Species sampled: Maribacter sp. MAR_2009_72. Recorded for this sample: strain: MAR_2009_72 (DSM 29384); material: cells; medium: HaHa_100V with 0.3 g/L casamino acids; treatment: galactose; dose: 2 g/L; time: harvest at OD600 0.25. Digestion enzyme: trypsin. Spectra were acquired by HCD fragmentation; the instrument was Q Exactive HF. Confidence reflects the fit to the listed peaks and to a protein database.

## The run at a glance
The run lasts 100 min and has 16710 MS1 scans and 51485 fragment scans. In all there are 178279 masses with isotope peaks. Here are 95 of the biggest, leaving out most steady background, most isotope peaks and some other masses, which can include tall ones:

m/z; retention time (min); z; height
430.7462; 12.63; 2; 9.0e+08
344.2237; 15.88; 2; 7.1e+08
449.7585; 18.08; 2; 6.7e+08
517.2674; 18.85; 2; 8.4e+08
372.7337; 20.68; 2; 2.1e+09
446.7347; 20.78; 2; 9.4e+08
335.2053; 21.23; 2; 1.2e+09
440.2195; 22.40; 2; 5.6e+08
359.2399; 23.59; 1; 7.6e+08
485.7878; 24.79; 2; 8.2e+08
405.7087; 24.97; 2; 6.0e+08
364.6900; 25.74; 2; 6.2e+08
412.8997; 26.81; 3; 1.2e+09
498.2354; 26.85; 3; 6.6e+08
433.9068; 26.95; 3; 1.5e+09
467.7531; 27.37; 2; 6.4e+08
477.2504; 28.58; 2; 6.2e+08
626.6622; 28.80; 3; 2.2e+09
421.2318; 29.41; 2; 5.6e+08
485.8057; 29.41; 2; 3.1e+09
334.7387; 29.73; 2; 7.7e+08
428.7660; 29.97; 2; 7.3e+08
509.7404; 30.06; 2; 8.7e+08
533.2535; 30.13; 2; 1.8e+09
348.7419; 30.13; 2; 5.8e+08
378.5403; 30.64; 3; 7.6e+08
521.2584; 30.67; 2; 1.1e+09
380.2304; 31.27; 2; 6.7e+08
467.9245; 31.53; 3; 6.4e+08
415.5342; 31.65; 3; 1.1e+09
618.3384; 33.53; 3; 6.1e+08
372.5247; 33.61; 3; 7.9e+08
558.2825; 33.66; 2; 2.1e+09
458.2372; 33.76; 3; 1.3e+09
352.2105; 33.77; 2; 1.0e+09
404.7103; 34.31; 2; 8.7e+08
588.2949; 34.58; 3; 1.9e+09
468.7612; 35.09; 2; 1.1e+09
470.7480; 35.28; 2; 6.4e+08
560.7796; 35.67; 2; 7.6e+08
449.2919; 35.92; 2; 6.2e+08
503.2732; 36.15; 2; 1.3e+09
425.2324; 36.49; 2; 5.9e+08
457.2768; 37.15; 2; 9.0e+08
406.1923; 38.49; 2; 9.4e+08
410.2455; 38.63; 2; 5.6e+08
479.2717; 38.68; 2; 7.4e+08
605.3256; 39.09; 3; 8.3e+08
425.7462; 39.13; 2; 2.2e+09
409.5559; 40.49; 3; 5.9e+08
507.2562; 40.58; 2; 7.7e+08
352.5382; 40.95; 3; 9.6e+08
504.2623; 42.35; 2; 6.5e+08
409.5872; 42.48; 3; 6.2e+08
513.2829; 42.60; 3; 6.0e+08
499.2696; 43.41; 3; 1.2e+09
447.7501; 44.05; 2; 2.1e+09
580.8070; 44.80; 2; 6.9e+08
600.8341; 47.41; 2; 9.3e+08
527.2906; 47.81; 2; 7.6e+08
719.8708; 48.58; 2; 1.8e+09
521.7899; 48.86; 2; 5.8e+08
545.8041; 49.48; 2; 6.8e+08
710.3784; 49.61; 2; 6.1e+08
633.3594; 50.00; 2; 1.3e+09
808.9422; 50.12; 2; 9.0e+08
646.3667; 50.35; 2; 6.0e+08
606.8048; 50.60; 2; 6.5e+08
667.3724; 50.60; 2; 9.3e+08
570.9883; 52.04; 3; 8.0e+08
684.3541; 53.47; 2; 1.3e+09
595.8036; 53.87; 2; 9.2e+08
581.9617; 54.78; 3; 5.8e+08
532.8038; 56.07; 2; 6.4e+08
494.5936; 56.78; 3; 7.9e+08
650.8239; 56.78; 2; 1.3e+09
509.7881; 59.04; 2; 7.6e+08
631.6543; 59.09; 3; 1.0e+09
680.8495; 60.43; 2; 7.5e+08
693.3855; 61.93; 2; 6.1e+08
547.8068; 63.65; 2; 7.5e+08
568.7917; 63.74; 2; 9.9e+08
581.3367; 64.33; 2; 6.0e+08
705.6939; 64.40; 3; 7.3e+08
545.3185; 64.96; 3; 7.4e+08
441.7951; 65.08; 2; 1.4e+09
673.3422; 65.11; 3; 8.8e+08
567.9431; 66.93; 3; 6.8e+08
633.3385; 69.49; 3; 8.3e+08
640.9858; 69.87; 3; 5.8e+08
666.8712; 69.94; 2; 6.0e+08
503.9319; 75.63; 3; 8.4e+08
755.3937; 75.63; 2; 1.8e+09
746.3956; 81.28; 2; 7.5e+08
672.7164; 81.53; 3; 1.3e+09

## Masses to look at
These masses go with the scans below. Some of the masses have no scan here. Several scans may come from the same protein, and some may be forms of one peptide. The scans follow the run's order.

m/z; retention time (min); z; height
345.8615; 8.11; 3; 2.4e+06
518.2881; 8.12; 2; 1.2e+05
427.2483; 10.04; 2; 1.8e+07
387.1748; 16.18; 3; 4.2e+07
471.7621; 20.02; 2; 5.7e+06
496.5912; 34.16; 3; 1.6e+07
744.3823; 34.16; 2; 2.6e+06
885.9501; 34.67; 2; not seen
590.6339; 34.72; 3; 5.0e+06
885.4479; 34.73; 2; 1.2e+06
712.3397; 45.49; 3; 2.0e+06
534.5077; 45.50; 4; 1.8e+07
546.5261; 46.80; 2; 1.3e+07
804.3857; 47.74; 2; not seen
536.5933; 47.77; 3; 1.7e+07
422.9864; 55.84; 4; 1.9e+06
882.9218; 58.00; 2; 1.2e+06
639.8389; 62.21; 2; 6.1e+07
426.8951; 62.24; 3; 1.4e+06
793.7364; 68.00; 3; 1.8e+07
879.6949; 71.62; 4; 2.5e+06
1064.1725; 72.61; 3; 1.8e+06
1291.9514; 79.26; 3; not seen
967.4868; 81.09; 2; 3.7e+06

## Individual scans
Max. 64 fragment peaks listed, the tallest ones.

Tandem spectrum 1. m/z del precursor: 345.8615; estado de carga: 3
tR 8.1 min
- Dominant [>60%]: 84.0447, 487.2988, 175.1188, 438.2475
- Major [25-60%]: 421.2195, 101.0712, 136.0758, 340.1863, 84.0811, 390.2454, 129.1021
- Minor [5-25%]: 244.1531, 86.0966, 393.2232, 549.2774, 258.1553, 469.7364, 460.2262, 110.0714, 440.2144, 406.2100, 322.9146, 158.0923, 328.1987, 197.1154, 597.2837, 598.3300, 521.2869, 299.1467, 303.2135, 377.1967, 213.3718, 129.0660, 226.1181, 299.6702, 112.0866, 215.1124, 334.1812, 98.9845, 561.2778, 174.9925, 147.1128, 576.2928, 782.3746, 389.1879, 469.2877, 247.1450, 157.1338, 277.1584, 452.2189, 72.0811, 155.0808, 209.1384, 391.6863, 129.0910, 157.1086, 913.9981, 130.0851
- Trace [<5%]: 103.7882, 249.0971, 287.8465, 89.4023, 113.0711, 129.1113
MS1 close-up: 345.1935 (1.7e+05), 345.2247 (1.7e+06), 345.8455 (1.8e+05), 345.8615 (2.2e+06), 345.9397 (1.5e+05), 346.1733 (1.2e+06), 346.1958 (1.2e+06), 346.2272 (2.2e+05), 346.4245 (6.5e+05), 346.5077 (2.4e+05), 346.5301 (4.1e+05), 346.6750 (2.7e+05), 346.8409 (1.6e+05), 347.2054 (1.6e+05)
Peak assignments: [(175.1188, "y1+ +R"), (303.2135, "y2+ +K"), (390.2454, "y3+ +S"), (487.2988, "y4+ +P"), (244.1531, "y4++"), (258.1553, "b2+ +RT"), (421.2195, "b3+ +Y"), (549.2774, "b4+ +Q"), (157.1086, "y1-H2O+"), (158.0923, "y1-NH3+"), (469.2877, "y4-H2O+"), (598.3300, "y5-NH3+"), (299.6702, "y5-NH3++"), (129.1113, "a1+"), (393.2232, "a3+"), (340.1863, "prec-NH3+++"), (226.1181, "int(QP)"), (84.0447, "Imm-Q-NH3"), (84.0811, "Imm-K-NH3"), (101.0712, "Imm-Q"), (112.0866, "Imm-R-NH3"), (136.0758, "Imm-Y")]
Best candidate: RTYQPSKR - 99%

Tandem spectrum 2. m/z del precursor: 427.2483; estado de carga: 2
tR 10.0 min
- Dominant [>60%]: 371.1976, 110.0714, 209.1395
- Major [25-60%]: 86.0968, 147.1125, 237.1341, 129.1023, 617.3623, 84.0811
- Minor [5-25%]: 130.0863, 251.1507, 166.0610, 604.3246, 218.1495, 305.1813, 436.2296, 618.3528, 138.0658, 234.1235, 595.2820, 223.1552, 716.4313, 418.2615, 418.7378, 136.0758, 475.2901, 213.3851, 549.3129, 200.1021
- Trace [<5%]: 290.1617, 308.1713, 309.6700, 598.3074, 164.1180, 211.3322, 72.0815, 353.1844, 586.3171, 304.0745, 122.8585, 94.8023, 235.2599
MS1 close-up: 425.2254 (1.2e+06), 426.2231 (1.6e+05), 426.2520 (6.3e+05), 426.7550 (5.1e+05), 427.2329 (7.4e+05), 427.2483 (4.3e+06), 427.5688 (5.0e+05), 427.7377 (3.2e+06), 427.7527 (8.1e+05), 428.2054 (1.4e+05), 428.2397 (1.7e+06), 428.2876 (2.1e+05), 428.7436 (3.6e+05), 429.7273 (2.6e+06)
Peak assignments: [(147.1125, "y1+ +K"), (218.1495, "y2+ +A"), (305.1813, "y3+ +S"), (418.2615, "y4+ +L"), (617.3623, "y6+ +AQ"), (716.4313, "y7+ +V"), (237.1341, "b2+ +HV"), (308.1713, "b3+ +A"), (436.2296, "b4+ +Q"), (549.3129, "b5+ +L"), (129.1023, "y1-H2O+"), (130.0863, "y1-NH3+"), (290.1617, "b3-H2O+"), (309.6700, "b6-H2O++"), (209.1395, "a2+"), (418.7378, "prec-NH3++"), (200.1021, "int(AQ)"), (72.0815, "Imm-V"), (84.0811, "Imm-K-NH3"), (86.0968, "Imm-L/I"), (110.0714, "Imm-H")]
Best candidate: HVAQLSAK - 99%

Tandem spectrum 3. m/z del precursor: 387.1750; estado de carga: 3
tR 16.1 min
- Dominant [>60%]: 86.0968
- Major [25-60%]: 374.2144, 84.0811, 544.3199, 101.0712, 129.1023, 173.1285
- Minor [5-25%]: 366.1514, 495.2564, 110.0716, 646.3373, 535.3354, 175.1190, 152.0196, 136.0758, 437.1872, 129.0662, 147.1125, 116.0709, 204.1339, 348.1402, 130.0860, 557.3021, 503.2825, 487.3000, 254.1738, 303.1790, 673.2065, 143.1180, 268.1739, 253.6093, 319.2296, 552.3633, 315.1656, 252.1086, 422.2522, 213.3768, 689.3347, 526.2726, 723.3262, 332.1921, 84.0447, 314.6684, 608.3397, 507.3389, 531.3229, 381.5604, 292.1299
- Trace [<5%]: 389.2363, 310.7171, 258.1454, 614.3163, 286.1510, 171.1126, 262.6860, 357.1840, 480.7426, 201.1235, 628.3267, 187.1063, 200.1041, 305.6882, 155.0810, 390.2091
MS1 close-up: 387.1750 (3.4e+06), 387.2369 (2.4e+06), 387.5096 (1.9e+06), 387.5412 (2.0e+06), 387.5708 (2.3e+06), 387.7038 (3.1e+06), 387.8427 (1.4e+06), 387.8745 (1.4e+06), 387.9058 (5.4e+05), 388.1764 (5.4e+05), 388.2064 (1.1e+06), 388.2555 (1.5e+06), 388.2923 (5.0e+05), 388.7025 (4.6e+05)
Peak assignments: no ion series assigned
Best candidate: no confident match

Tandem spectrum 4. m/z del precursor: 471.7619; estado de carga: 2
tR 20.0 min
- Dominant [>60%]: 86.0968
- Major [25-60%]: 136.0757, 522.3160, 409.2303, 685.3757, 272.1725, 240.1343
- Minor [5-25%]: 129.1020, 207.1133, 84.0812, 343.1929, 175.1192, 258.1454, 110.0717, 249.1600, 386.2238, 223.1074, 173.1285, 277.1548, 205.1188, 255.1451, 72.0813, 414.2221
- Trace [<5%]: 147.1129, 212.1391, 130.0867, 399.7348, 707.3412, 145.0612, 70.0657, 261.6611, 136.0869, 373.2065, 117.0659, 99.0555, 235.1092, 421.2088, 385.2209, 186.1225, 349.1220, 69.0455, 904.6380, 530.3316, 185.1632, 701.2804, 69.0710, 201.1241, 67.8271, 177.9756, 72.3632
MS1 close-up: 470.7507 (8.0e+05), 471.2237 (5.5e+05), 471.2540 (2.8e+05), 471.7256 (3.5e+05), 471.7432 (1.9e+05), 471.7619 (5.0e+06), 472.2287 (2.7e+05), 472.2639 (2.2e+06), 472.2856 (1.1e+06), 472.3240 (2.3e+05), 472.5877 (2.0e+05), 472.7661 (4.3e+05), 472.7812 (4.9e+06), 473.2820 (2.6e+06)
Peak assignments: [(175.1192, "y1+ +R"), (272.1725, "y2+ +P"), (409.2303, "y3+ +H"), (522.3160, "y4+ +I"), (261.6611, "y4++"), (685.3757, "y5+ +Y"), (343.1929, "y5++"), (399.7348, "y6++ +I"), (145.0612, "b2+ +GS"), (258.1454, "b3+ +I"), (421.2088, "b4+ +Y"), (255.1451, "y2-NH3+"), (240.1343, "b3-H2O+"), (117.0659, "a2+"), (173.1285, "int(SI-CO)"), (201.1241, "int(SI)"), (249.1600, "int(IY-CO)"), (277.1548, "int(IY)"), (70.0657, "Imm-P"), (86.0968, "Imm-L/I"), (110.0717, "Imm-H"), (136.0757, "Imm-Y")]
Best candidate: GSIYIHPR - 99%

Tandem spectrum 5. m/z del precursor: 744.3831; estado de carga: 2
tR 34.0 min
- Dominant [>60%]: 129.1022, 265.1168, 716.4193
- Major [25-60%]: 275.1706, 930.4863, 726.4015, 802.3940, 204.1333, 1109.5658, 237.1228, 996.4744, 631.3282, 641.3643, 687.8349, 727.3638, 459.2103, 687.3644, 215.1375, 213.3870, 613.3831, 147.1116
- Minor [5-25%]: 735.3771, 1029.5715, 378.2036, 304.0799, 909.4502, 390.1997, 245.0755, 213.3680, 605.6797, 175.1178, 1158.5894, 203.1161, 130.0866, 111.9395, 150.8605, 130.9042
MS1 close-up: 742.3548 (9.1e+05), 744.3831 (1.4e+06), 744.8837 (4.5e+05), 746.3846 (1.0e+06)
Peak assignments: [(147.1116, "y1+ +K"), (204.1333, "y2+ +G"), (275.1706, "y3+ +A"), (390.1997, "y4+ +D"), (687.3644, "y7+ +SPL"), (802.3940, "y8+ +D"), (930.4863, "y9+ +K"), (1029.5715, "y10+ +V"), (1158.5894, "y11+ +E"), (687.8349, "y13++ +TD"), (215.1375, "b2+ +LT"), (459.2103, "b4+ +DE"), (129.1022, "y1-H2O+"), (130.0866, "y1-NH3+"), (735.3771, "prec-H2O++")]
Best candidate: LTDEVKDSPLDAGK - 99%

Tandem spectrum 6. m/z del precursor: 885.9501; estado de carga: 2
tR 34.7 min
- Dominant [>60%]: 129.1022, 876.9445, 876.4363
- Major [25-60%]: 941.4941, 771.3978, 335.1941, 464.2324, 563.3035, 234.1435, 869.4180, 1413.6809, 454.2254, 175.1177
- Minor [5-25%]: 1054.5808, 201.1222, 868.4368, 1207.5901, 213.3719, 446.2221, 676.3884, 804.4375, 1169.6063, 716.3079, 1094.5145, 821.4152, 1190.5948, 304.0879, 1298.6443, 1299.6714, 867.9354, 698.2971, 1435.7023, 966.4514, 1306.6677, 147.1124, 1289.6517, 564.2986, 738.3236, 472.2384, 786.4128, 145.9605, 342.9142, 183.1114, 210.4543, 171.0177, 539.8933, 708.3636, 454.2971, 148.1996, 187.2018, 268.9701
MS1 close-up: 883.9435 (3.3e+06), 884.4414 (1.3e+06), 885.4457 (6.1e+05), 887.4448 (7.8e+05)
Peak assignments: [(147.1124, "y1+ +K"), (234.1435, "y2+ +S"), (335.1941, "y3+ +T"), (464.2324, "y4+ +E"), (563.3035, "y5+ +V"), (676.3884, "y6+ +I"), (804.4375, "y7+ +Q"), (941.4941, "y8+ +H"), (1054.5808, "y9+ +I"), (1169.6063, "y10+ +D"), (1298.6443, "y11+ +E"), (1413.6809, "y12+ +D"), (771.3978, "y13++ +K"), (472.2384, "b4+"), (716.3079, "b6+ +ED"), (966.4514, "b8+ +IH"), (1094.5145, "b9+ +Q"), (1207.5901, "b10+ +I"), (1306.6677, "b11+ +V"), (1435.7023, "b12+ +E"), (129.1022, "y1-H2O+"), (446.2221, "y4-H2O+"), (454.2254, "b4-H2O+"), (698.2971, "b6-H2O+"), (1289.6517, "b11-NH3+"), (201.1222, "a2+"), (876.4363, "prec-H2O++"), (876.9445, "prec-NH3++")]
Best candidate: EVKDEDIHQIVETSK with an M+1 precursor - 99%

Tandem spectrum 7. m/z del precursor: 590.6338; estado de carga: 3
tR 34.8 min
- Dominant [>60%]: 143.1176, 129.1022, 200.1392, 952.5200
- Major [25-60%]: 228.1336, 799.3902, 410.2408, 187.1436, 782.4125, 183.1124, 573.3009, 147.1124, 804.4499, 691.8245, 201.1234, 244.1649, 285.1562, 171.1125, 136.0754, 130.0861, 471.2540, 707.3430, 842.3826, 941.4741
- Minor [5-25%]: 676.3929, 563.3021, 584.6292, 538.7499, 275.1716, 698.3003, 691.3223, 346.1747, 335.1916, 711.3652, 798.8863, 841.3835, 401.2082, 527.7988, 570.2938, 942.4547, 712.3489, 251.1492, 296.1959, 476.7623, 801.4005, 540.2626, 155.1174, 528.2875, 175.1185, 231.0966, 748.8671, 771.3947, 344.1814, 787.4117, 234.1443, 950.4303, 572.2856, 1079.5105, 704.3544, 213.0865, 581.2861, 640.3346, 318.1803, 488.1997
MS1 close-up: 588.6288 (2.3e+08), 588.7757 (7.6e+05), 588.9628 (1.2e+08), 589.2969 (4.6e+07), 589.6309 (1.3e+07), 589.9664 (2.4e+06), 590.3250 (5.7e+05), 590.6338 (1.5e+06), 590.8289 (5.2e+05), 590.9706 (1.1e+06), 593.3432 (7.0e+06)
Peak assignments: [(147.1124, "y1+ +K"), (234.1443, "y2+ +S"), (335.1916, "y3+ +T"), (563.3021, "y5+ +VE"), (676.3929, "y6+ +I"), (804.4499, "y7+ +Q"), (471.2540, "y8++ +H"), (527.7988, "y9++ +I"), (707.3430, "y12++ +DED"), (771.3947, "y13++ +K"), (129.1022, "y1-H2O+"), (130.0861, "y1-NH3+"), (787.4117, "y7-NH3+"), (698.3003, "b6-H2O+"), (538.7499, "b9-H2O++"), (201.1234, "a2+"), (584.6292, "prec-H2O+++"), (488.1997, "int(KDED)")]
Best candidate: EVKDEDIHQIVETSK - 99%
Further peaks fit a co-eluting peptide: NIGIAAHIDAGK, charge 2, m/z 590.33; its peaks: b2+ 228.1336, y3+ 275.1716, b3+ 285.1562, y8+ 782.4125, y10+ 952.5200

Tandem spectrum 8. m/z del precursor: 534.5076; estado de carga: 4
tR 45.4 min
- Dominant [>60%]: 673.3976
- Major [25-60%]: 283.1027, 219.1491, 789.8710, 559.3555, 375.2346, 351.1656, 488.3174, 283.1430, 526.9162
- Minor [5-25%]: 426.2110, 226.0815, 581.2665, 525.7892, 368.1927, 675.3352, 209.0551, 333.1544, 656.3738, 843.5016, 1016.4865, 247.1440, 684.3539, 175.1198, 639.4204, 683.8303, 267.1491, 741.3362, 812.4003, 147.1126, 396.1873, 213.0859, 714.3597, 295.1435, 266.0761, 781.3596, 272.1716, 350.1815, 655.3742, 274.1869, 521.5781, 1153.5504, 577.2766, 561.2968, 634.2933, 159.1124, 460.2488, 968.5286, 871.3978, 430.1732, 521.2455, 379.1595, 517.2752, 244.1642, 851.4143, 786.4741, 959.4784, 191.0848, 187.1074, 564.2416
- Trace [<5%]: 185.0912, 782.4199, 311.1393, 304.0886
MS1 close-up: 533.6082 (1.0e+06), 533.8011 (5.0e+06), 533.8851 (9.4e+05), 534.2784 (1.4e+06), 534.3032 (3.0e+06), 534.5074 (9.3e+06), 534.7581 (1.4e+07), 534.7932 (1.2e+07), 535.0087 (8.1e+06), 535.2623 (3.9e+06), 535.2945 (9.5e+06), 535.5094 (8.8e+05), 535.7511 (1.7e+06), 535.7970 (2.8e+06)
Peak assignments: [(175.1198, "y1+ +R"), (272.1716, "y2+ +P"), (460.2488, "y4+ +ST"), (561.2968, "y5+ +T"), (675.3352, "y6+ +N"), (812.4003, "y7+ +H"), (959.4784, "y8+ +F"), (1016.4865, "y9+ +G"), (1153.5504, "y10+ +H"), (577.2766, "y10++"), (634.2933, "y11++ +N"), (683.8303, "y12++ +V"), (741.3362, "y13++ +D"), (789.8710, "y14++ +P"), (526.9162, "y14+++"), (871.3978, "y15++ +Y"), (581.2665, "y15+++"), (247.1440, "b2+ +VF"), (781.3596, "y14-NH3++"), (219.1491, "a2+")]
Best candidate: VFFYPDVNHGFHNTSTPR - 99%

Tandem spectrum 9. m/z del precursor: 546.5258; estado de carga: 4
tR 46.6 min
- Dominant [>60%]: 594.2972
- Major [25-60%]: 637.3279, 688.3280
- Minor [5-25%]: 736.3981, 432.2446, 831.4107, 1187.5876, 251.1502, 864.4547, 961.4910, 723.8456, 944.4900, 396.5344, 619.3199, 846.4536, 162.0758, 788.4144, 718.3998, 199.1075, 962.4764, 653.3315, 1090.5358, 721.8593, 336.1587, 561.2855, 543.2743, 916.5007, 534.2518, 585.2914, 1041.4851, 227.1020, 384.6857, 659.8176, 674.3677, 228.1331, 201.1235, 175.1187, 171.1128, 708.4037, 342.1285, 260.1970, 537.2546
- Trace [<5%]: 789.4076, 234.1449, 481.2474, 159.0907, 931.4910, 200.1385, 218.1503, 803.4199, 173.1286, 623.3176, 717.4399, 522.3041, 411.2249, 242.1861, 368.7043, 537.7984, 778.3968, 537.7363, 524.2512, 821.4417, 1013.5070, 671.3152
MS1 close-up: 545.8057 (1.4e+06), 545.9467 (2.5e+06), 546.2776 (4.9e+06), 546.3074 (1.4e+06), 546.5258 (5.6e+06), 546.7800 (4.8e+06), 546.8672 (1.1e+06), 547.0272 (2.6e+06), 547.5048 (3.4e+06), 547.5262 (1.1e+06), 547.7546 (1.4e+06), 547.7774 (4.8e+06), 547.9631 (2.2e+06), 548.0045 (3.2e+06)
Peak assignments: [(218.1503, "y2+ +AK"), (961.4910, "y8+"), (481.2474, "y8++"), (1090.5358, "y9+ +E"), (1187.5876, "y10+ +P"), (594.2972, "y10++"), (396.5344, "y10+++"), (659.8176, "y11++ +M"), (688.3280, "y12++ +G"), (723.8456, "y13++ +A"), (251.1502, "b2+ +IH"), (522.3041, "b5+ +TGI"), (637.3279, "b6+ +D"), (736.3981, "b7+ +V"), (368.7043, "b7++"), (864.4547, "b9+ +AG"), (200.1385, "y2-H2O+"), (201.1235, "y2-NH3+"), (537.2546, "y9-NH3++"), (585.2914, "y10-H2O++"), (619.3199, "b6-H2O+"), (708.4037, "a7+"), (171.1128, "int(GI)"), (199.1075, "int(PE-CO)"), (227.1020, "int(PE)"), (228.1331, "int(VAG)"), (342.1285, "int(PED)")]
Best candidate: IHTGIDVAGMPEDELRETAK with an M+1 precursor - 99%

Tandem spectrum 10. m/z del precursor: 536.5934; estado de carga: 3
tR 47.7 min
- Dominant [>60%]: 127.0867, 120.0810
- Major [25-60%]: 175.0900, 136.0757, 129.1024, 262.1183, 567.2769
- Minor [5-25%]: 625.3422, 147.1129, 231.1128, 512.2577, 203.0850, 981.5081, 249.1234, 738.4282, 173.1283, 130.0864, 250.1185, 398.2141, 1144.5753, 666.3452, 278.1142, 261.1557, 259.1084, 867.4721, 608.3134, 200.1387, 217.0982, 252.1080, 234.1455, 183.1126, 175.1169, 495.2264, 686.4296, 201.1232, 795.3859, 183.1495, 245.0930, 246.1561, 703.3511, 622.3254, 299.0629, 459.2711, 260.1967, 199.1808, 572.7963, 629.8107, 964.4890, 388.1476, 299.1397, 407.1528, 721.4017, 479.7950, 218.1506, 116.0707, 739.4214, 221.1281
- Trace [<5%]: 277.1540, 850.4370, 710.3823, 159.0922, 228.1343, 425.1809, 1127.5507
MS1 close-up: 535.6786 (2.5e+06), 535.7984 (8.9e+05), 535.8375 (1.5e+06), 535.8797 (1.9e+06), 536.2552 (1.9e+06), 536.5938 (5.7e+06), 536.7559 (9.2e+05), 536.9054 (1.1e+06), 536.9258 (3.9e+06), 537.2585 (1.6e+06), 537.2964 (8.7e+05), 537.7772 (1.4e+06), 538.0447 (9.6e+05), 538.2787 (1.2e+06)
Peak assignments: [(147.1129, "y1+ +K"), (261.1557, "y2+ +N"), (398.2141, "y3+ +H"), (512.2577, "y4+ +N"), (625.3422, "y5+ +I"), (738.4282, "y6+ +I"), (867.4721, "y7+ +E"), (981.5081, "y8+ +N"), (1144.5753, "y9+ +Y"), (572.7963, "y9++"), (629.8107, "y10++ +N"), (703.3511, "y11++ +F"), (203.0850, "b2+ +AM"), (129.1024, "y1-H2O+"), (130.0864, "y1-NH3+"), (495.2264, "y4-NH3+"), (608.3134, "y5-NH3+"), (721.4017, "y6-NH3+"), (850.4370, "y7-NH3+"), (964.4890, "y8-NH3+"), (1127.5507, "y9-NH3+"), (175.0900, "a2+"), (200.1387, "int(IN-CO)"), (228.1343, "int(IN)"), (250.1185, "int(NY-CO)"), (252.1080, "int(NH)"), (262.1183, "int(FN)"), (278.1142, "int(NY)"), (425.1809, "int(FNY)"), (120.0810, "Imm-F"), (136.0757, "Imm-Y")]
Best candidate: AMFNYNEIINHNK - 99%

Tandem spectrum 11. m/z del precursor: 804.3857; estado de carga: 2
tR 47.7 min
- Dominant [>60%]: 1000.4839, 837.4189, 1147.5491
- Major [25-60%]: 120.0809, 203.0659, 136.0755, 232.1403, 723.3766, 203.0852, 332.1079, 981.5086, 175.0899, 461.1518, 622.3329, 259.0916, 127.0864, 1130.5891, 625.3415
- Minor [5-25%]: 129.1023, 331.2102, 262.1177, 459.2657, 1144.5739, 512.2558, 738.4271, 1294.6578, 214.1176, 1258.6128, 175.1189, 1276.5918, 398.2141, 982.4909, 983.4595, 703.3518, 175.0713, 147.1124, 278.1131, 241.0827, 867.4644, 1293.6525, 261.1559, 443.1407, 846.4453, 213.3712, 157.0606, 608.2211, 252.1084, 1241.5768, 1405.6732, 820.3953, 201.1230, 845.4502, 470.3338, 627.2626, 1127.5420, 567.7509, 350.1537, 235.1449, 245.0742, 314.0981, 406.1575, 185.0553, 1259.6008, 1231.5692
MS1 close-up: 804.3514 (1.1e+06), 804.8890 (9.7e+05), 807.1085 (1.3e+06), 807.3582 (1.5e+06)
Same neutral mass as scan 10, at another charge and at about the same time. Recurring here: scan 10's y3+, y4+, y5+, y6+, y7+, y8+, y9+ and y11++.
Peak assignments: [(147.1124, "y1+ +K"), (261.1559, "y2+ +N"), (398.2141, "y3+ +H"), (512.2558, "y4+ +N"), (625.3415, "y5+ +I"), (738.4271, "y6+ +I"), (867.4644, "y7+ +E"), (981.5086, "y8+ +N"), (1144.5739, "y9+ +Y"), (1258.6128, "y10+ +N"), (1405.6732, "y11+ +F"), (703.3518, "y11++"), (203.0852, "b2+ +AM"), (350.1537, "b3+ +F"), (627.2626, "b5+ +NY"), (129.1023, "y1-H2O+"), (1127.5420, "y9-NH3+"), (1241.5768, "y10-NH3+"), (175.0899, "a2+"), (120.0809, "Imm-F"), (136.0755, "Imm-Y")]
Best candidate: AMFNYNEIINHNK - 99%
Further peaks fit a co-eluting peptide: SDEEFYNTYQVGR, charge 2, m/z 804.35; its peaks: y1+ 175.1189, b2+ 203.0659, y2+ 232.1403, y3+ 331.2102, b3+ 332.1079, y4+ 459.2657, b4+ 461.1518, b5+ 608.2211, y5+ 622.3329, y6+ 723.3766, y7+ 837.4189, y8+ 1000.4839, y9+ 1147.5491, y10+ 1276.5918

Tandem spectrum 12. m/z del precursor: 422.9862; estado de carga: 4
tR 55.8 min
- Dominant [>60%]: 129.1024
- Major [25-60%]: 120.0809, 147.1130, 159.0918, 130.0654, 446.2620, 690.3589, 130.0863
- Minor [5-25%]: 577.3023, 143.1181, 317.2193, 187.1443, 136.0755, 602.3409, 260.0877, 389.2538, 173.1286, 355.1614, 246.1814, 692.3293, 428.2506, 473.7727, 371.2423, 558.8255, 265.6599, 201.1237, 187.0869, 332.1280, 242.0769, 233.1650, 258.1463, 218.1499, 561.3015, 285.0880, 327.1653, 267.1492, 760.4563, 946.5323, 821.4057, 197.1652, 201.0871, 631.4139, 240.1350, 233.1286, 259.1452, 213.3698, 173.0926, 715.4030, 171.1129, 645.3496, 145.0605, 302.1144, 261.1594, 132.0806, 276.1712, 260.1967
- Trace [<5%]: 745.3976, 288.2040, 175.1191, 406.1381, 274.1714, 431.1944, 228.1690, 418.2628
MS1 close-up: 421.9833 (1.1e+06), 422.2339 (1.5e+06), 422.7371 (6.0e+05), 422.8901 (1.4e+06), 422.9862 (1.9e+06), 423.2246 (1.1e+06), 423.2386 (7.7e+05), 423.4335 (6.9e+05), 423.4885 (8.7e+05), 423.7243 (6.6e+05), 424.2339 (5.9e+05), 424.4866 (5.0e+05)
Peak assignments: [(147.1130, "y1+ +K"), (260.1967, "y2+ +L"), (631.4139, "y5+ +KDK"), (760.4563, "y6+ +E"), (946.5323, "y7+ +W"), (473.7727, "y7++"), (558.8255, "y9++ +GI"), (602.3409, "y10++ +S"), (260.0877, "b3+ +DGS"), (129.1024, "y1-H2O+"), (130.0863, "y1-NH3+"), (242.0769, "b3-H2O+"), (355.1614, "b4-H2O+"), (145.0605, "a2+"), (240.1350, "int(GSI-H2O)"), (258.1463, "int(GSI)"), (159.0918, "Imm-W")]
Best candidate: DGSILSGIWEKDKLK - 99%

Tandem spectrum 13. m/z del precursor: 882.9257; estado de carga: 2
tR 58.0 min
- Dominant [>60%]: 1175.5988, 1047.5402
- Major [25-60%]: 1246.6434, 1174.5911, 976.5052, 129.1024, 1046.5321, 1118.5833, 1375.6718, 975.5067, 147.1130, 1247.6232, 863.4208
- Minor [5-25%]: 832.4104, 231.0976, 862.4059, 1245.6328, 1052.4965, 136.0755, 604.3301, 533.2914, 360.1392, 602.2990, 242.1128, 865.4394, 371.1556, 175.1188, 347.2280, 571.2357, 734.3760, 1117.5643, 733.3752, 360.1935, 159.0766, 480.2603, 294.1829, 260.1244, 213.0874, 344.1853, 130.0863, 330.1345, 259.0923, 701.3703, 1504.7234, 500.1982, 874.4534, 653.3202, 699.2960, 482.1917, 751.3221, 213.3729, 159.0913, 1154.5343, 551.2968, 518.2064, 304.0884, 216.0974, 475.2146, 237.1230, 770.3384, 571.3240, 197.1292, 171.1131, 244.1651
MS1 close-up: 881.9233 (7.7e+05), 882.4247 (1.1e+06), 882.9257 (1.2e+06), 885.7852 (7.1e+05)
Peak assignments: [(147.1130, "y1+ +K"), (294.1829, "y2+ +F"), (480.2603, "y3+ +W"), (551.2968, "y4+ +A"), (865.4394, "y7+ +GAW"), (129.1024, "y1-H2O+"), (130.0863, "y1-NH3+"), (533.2914, "y4-H2O+"), (197.1292, "b2-H2O+"), (159.0913, "Imm-W")]
Best candidate: LTQNQNSNGAWAWFK - 85%

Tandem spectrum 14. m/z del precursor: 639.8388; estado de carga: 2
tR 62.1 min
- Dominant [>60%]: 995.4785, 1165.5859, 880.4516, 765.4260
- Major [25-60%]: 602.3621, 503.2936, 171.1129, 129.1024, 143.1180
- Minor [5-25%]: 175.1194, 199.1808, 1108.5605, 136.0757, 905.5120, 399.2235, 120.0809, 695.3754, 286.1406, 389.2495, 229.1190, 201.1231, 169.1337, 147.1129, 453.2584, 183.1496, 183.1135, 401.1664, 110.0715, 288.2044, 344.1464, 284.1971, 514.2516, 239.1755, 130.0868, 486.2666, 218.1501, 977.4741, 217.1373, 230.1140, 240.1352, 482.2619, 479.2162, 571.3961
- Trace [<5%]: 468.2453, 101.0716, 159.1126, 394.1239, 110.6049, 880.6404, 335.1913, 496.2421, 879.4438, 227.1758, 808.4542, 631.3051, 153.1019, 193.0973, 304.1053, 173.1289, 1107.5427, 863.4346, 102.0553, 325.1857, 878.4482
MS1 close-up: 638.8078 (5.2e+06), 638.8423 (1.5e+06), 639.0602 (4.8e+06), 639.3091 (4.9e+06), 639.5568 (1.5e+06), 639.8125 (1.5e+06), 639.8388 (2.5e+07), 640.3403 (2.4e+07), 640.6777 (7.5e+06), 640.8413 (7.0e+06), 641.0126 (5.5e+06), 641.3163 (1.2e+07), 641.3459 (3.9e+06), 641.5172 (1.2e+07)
Peak assignments: [(175.1194, "y1+ +R"), (288.2044, "y2+ +I"), (389.2495, "y3+ +T"), (503.2936, "y4+ +N"), (602.3621, "y5+ +V"), (765.4260, "y6+ +Y"), (880.4516, "y7+ +D"), (995.4785, "y8+ +D"), (1108.5605, "y9+ +L"), (1165.5859, "y10+ +G"), (171.1129, "b2+ +IG"), (284.1971, "b3+ +L"), (399.2235, "b4+ +D"), (514.2516, "b5+ +D"), (486.2666, "y4-NH3+"), (977.4741, "y8-H2O+"), (153.1019, "b2-H2O+"), (496.2421, "b5-H2O+"), (143.1180, "a2+"), (201.1231, "int(LD-CO)"), (229.1190, "int(LD)"), (286.1406, "int(GLD)"), (344.1464, "int(LDD)"), (394.1239, "int(DDY)"), (401.1664, "int(GLDD)"), (136.0757, "Imm-Y")]
Best candidate: IGLDDYVNTIR - 99%

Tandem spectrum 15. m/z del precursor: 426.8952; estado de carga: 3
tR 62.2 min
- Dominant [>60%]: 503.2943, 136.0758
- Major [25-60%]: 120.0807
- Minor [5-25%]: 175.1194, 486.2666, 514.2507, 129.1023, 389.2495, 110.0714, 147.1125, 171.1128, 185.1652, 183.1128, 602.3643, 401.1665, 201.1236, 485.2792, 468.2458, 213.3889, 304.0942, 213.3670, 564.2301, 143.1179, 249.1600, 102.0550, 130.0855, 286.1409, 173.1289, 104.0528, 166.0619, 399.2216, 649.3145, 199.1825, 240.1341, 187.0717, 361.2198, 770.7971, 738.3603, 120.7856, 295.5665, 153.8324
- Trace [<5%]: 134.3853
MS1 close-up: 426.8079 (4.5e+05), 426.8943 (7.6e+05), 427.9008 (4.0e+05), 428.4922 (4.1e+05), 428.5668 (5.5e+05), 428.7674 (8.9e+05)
Same neutral mass as scan 14, at another charge and at about the same time. The peaks in common include that scan's b2+, b4+, b5+, y1+, y3+, y4+ and y5+.
Peak assignments: [(175.1194, "y1+ +R"), (389.2495, "y3+ +TI"), (503.2943, "y4+ +N"), (602.3643, "y5+ +V"), (171.1128, "b2+ +IG"), (399.2216, "b4+ +LD"), (514.2507, "b5+ +D"), (485.2792, "y4-H2O+"), (486.2666, "y4-NH3+"), (143.1179, "a2+"), (286.1409, "int(GLD)"), (401.1665, "int(GLDD)"), (136.0758, "Imm-Y")]
Best candidate: IGLDDYVNTIR - 99%

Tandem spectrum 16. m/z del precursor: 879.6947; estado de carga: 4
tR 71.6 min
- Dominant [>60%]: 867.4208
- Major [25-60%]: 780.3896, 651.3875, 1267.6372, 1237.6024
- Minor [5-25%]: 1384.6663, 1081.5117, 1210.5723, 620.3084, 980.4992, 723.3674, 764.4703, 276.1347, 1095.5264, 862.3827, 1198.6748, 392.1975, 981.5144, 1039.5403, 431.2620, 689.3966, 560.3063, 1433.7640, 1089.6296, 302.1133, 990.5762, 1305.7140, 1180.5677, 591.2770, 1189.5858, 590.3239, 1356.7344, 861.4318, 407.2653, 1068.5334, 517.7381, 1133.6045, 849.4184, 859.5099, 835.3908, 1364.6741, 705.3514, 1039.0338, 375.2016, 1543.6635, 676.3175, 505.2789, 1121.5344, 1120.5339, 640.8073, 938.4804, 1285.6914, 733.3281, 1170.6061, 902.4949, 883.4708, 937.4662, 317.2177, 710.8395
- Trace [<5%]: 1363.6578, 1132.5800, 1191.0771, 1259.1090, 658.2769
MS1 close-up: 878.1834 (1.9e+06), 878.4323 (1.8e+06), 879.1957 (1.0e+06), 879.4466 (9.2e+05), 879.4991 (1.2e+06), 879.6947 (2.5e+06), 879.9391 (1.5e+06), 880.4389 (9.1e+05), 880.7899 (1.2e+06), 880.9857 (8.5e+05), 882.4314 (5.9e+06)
Peak assignments: [(317.2177, "y3+ +GIK"), (431.2620, "y4+ +N"), (560.3063, "y5+ +E"), (723.3674, "y6+ +Y"), (780.3896, "y7+ +G"), (867.4208, "y8+ +S"), (980.4992, "y9+ +I"), (1095.5264, "y10+ +D"), (1210.5723, "y11+ +D"), (658.2769, "b6+"), (1267.6372, "b24++"), (705.3514, "y6-H2O+"), (849.4184, "y8-H2O+"), (733.3281, "y14-NH3++"), (1081.5117, "b11-H2O+"), (1259.1090, "b24-NH3++"), (302.1133, "int(WD)")]
Best candidate: GVWDAEGLTGLKKPTFFIAGSQDDISGYENGIK with an M+2 precursor - 90%

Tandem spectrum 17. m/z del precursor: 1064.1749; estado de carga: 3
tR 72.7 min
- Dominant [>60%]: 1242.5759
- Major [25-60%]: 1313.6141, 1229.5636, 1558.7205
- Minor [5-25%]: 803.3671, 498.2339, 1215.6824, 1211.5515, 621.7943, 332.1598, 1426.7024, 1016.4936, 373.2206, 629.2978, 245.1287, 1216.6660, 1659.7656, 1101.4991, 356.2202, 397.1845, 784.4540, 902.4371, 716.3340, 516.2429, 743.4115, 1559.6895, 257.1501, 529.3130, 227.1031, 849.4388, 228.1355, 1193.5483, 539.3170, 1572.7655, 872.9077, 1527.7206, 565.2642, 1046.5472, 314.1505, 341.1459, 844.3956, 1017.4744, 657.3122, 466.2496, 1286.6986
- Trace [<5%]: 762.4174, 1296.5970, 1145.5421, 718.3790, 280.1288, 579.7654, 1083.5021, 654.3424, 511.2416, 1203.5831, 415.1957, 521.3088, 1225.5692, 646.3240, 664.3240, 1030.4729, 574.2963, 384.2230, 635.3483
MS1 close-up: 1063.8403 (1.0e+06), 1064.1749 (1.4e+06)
Peak assignments: [(466.2496, "y3+ +YQR"), (629.2978, "y4+ +Y"), (716.3340, "y5+ +S"), (803.3671, "y6+ +S"), (902.4371, "y7+ +V"), (1016.4936, "y8+ +N"), (1145.5421, "y9+ +E"), (1242.5759, "y10+ +P"), (621.7943, "y10++"), (1313.6141, "y11+ +A"), (657.3122, "y11++"), (1426.7024, "y12+ +I"), (1527.7206, "y13+ +T"), (844.3956, "b9+"), (1030.4729, "b11+ +DA"), (1101.4991, "b12+ +A"), (1229.5636, "b14+ +GA"), (1225.5692, "y10-NH3+"), (1296.5970, "y11-NH3+"), (1083.5021, "b12-H2O+"), (1211.5515, "b14-H2O+"), (227.1031, "int(PE)"), (245.1287, "int(PF)"), (314.1505, "int(PFS-H2O)"), (332.1598, "int(PFS)"), (341.1459, "int(PEN)")]
Best candidate: EN(deam)GLSVSGVDAAGAPFSTTIAPENVSSYYQR with an M+2 precursor - 90%

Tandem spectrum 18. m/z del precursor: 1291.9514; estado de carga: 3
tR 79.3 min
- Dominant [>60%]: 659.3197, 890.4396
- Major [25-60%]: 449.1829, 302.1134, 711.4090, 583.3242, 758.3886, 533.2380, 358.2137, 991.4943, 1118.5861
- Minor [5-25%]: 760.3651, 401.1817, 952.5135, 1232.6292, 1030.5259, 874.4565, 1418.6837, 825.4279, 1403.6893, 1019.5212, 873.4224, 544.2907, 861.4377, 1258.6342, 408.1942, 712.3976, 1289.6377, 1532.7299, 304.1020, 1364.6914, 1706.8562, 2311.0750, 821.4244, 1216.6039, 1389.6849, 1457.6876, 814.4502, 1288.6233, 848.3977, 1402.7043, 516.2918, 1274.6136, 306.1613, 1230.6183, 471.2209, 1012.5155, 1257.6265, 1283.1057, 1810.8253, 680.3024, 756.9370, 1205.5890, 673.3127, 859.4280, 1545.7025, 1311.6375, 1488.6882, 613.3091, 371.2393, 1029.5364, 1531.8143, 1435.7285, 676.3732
Peak assignments: [(533.2380, "y4+"), (680.3024, "y5+ +F"), (890.4396, "y7+ +PL"), (991.4943, "y8+ +T"), (408.1942, "b3+ +MIY"), (861.4377, "b7+"), (1019.5212, "b9+ +SA"), (1118.5861, "b10+ +V"), (1232.6292, "b11+ +N"), (1289.6377, "b12+ +G"), (1418.6837, "b13+ +E"), (1532.7299, "b14+ +N"), (848.3977, "b15++ +Y"), (1810.8253, "b16+ +D"), (2311.0750, "b22+"), (873.4224, "y7-NH3+"), (1488.6882, "y13-NH3+"), (1545.7025, "y14-NH3+"), (358.2137, "int(PLF)"), (401.1817, "int(WDV)"), (449.1829, "int(FWD)"), (544.2907, "int(PLFW)"), (659.3197, "int(PLFWD)"), (758.3886, "int(PLFWDV)")]
Best candidate: MIYPVKESAVNGENYDAASSAIGGDQLTTPLFWDVN with an M+1 precursor - 90%

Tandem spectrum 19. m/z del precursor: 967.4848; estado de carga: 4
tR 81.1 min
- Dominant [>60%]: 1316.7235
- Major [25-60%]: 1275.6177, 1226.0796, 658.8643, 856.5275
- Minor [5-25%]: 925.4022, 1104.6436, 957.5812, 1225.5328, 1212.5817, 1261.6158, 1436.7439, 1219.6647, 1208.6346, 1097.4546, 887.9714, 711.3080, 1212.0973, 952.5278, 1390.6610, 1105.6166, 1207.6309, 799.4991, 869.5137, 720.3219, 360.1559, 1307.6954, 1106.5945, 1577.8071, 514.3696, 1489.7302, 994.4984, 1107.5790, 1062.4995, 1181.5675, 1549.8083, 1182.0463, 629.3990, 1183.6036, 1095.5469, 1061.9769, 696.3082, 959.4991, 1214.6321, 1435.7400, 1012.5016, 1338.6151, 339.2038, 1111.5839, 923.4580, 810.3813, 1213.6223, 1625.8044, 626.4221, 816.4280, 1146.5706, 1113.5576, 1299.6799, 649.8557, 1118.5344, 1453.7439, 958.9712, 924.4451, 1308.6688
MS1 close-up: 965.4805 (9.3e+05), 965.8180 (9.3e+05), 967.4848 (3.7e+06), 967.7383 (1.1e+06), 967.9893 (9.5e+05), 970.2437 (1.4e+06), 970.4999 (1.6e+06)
Peak assignments: [(514.3696, "y4+"), (629.3990, "y5+ +D"), (799.4991, "y7+ +GL"), (856.5275, "y8+ +G"), (957.5812, "y9+ +T"), (1104.6436, "y10+ +F"), (1219.6647, "y11+ +D"), (1316.7235, "y12+ +P"), (658.8643, "y12++"), (711.3080, "b5+"), (810.3813, "b6+ +V"), (925.4022, "b7+ +N(deam)"), (1097.4546, "b9+ +GD"), (1225.5328, "b11+ +GA"), (1338.6151, "b12+ +I"), (720.3219, "b13++ +T"), (1061.9769, "b19++"), (1118.5344, "b20++ +I"), (1226.0796, "b23++ +GSA"), (1275.6177, "b24++ +V"), (1299.6799, "y12-NH3+"), (649.8557, "y12-H2O++"), (1181.5675, "b22-H2O++"), (1182.0463, "b22-NH3++"), (360.1559, "int(PDF)")]
Best candidate: FRYEDVN(deam)GDGAITPDDRTVIGSAVPDFTGGLDLILR with an M+1 precursor - 90%

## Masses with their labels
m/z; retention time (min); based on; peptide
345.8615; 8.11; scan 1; RTYQPSKR
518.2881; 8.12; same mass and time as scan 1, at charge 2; RTYQPSKR
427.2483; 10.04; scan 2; HVAQLSAK
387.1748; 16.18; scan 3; unknown
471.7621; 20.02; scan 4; GSIYIHPR
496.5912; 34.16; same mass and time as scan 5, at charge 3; LTDEVKDSPLDAGK
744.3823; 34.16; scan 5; LTDEVKDSPLDAGK
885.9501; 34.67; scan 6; EVKDEDIHQIVETSK with an M+1 precursor
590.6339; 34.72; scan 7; EVKDEDIHQIVETSK
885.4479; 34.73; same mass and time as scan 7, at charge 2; EVKDEDIHQIVETSK
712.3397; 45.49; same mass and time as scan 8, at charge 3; VFFYPDVNHGFHNTSTPR
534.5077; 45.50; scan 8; VFFYPDVNHGFHNTSTPR
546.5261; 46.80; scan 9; IHTGIDVAGMPEDELRETAK with an M+1 precursor
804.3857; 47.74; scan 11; AMFNYNEIINHNK
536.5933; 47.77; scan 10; AMFNYNEIINHNK
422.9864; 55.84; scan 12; DGSILSGIWEKDKLK
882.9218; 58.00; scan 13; LTQNQNSNGAWAWFK
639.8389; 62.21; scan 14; IGLDDYVNTIR
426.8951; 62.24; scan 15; IGLDDYVNTIR
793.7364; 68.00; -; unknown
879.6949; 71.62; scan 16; GVWDAEGLTGLKKPTFFIAGSQDDISGYENGIK with an M+2 precursor
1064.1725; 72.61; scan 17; EN(deam)GLSVSGVDAAGAPFSTTIAPENVSSYYQR with an M+2 precursor
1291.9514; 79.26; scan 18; MIYPVKESAVNGENYDAASSAIGGDQLTTPLFWDVN with an M+1 precursor
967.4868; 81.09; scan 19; FRYEDVN(deam)GDGAITPDDRTVIGSAVPDFTGGLDLILR with an M+1 precursor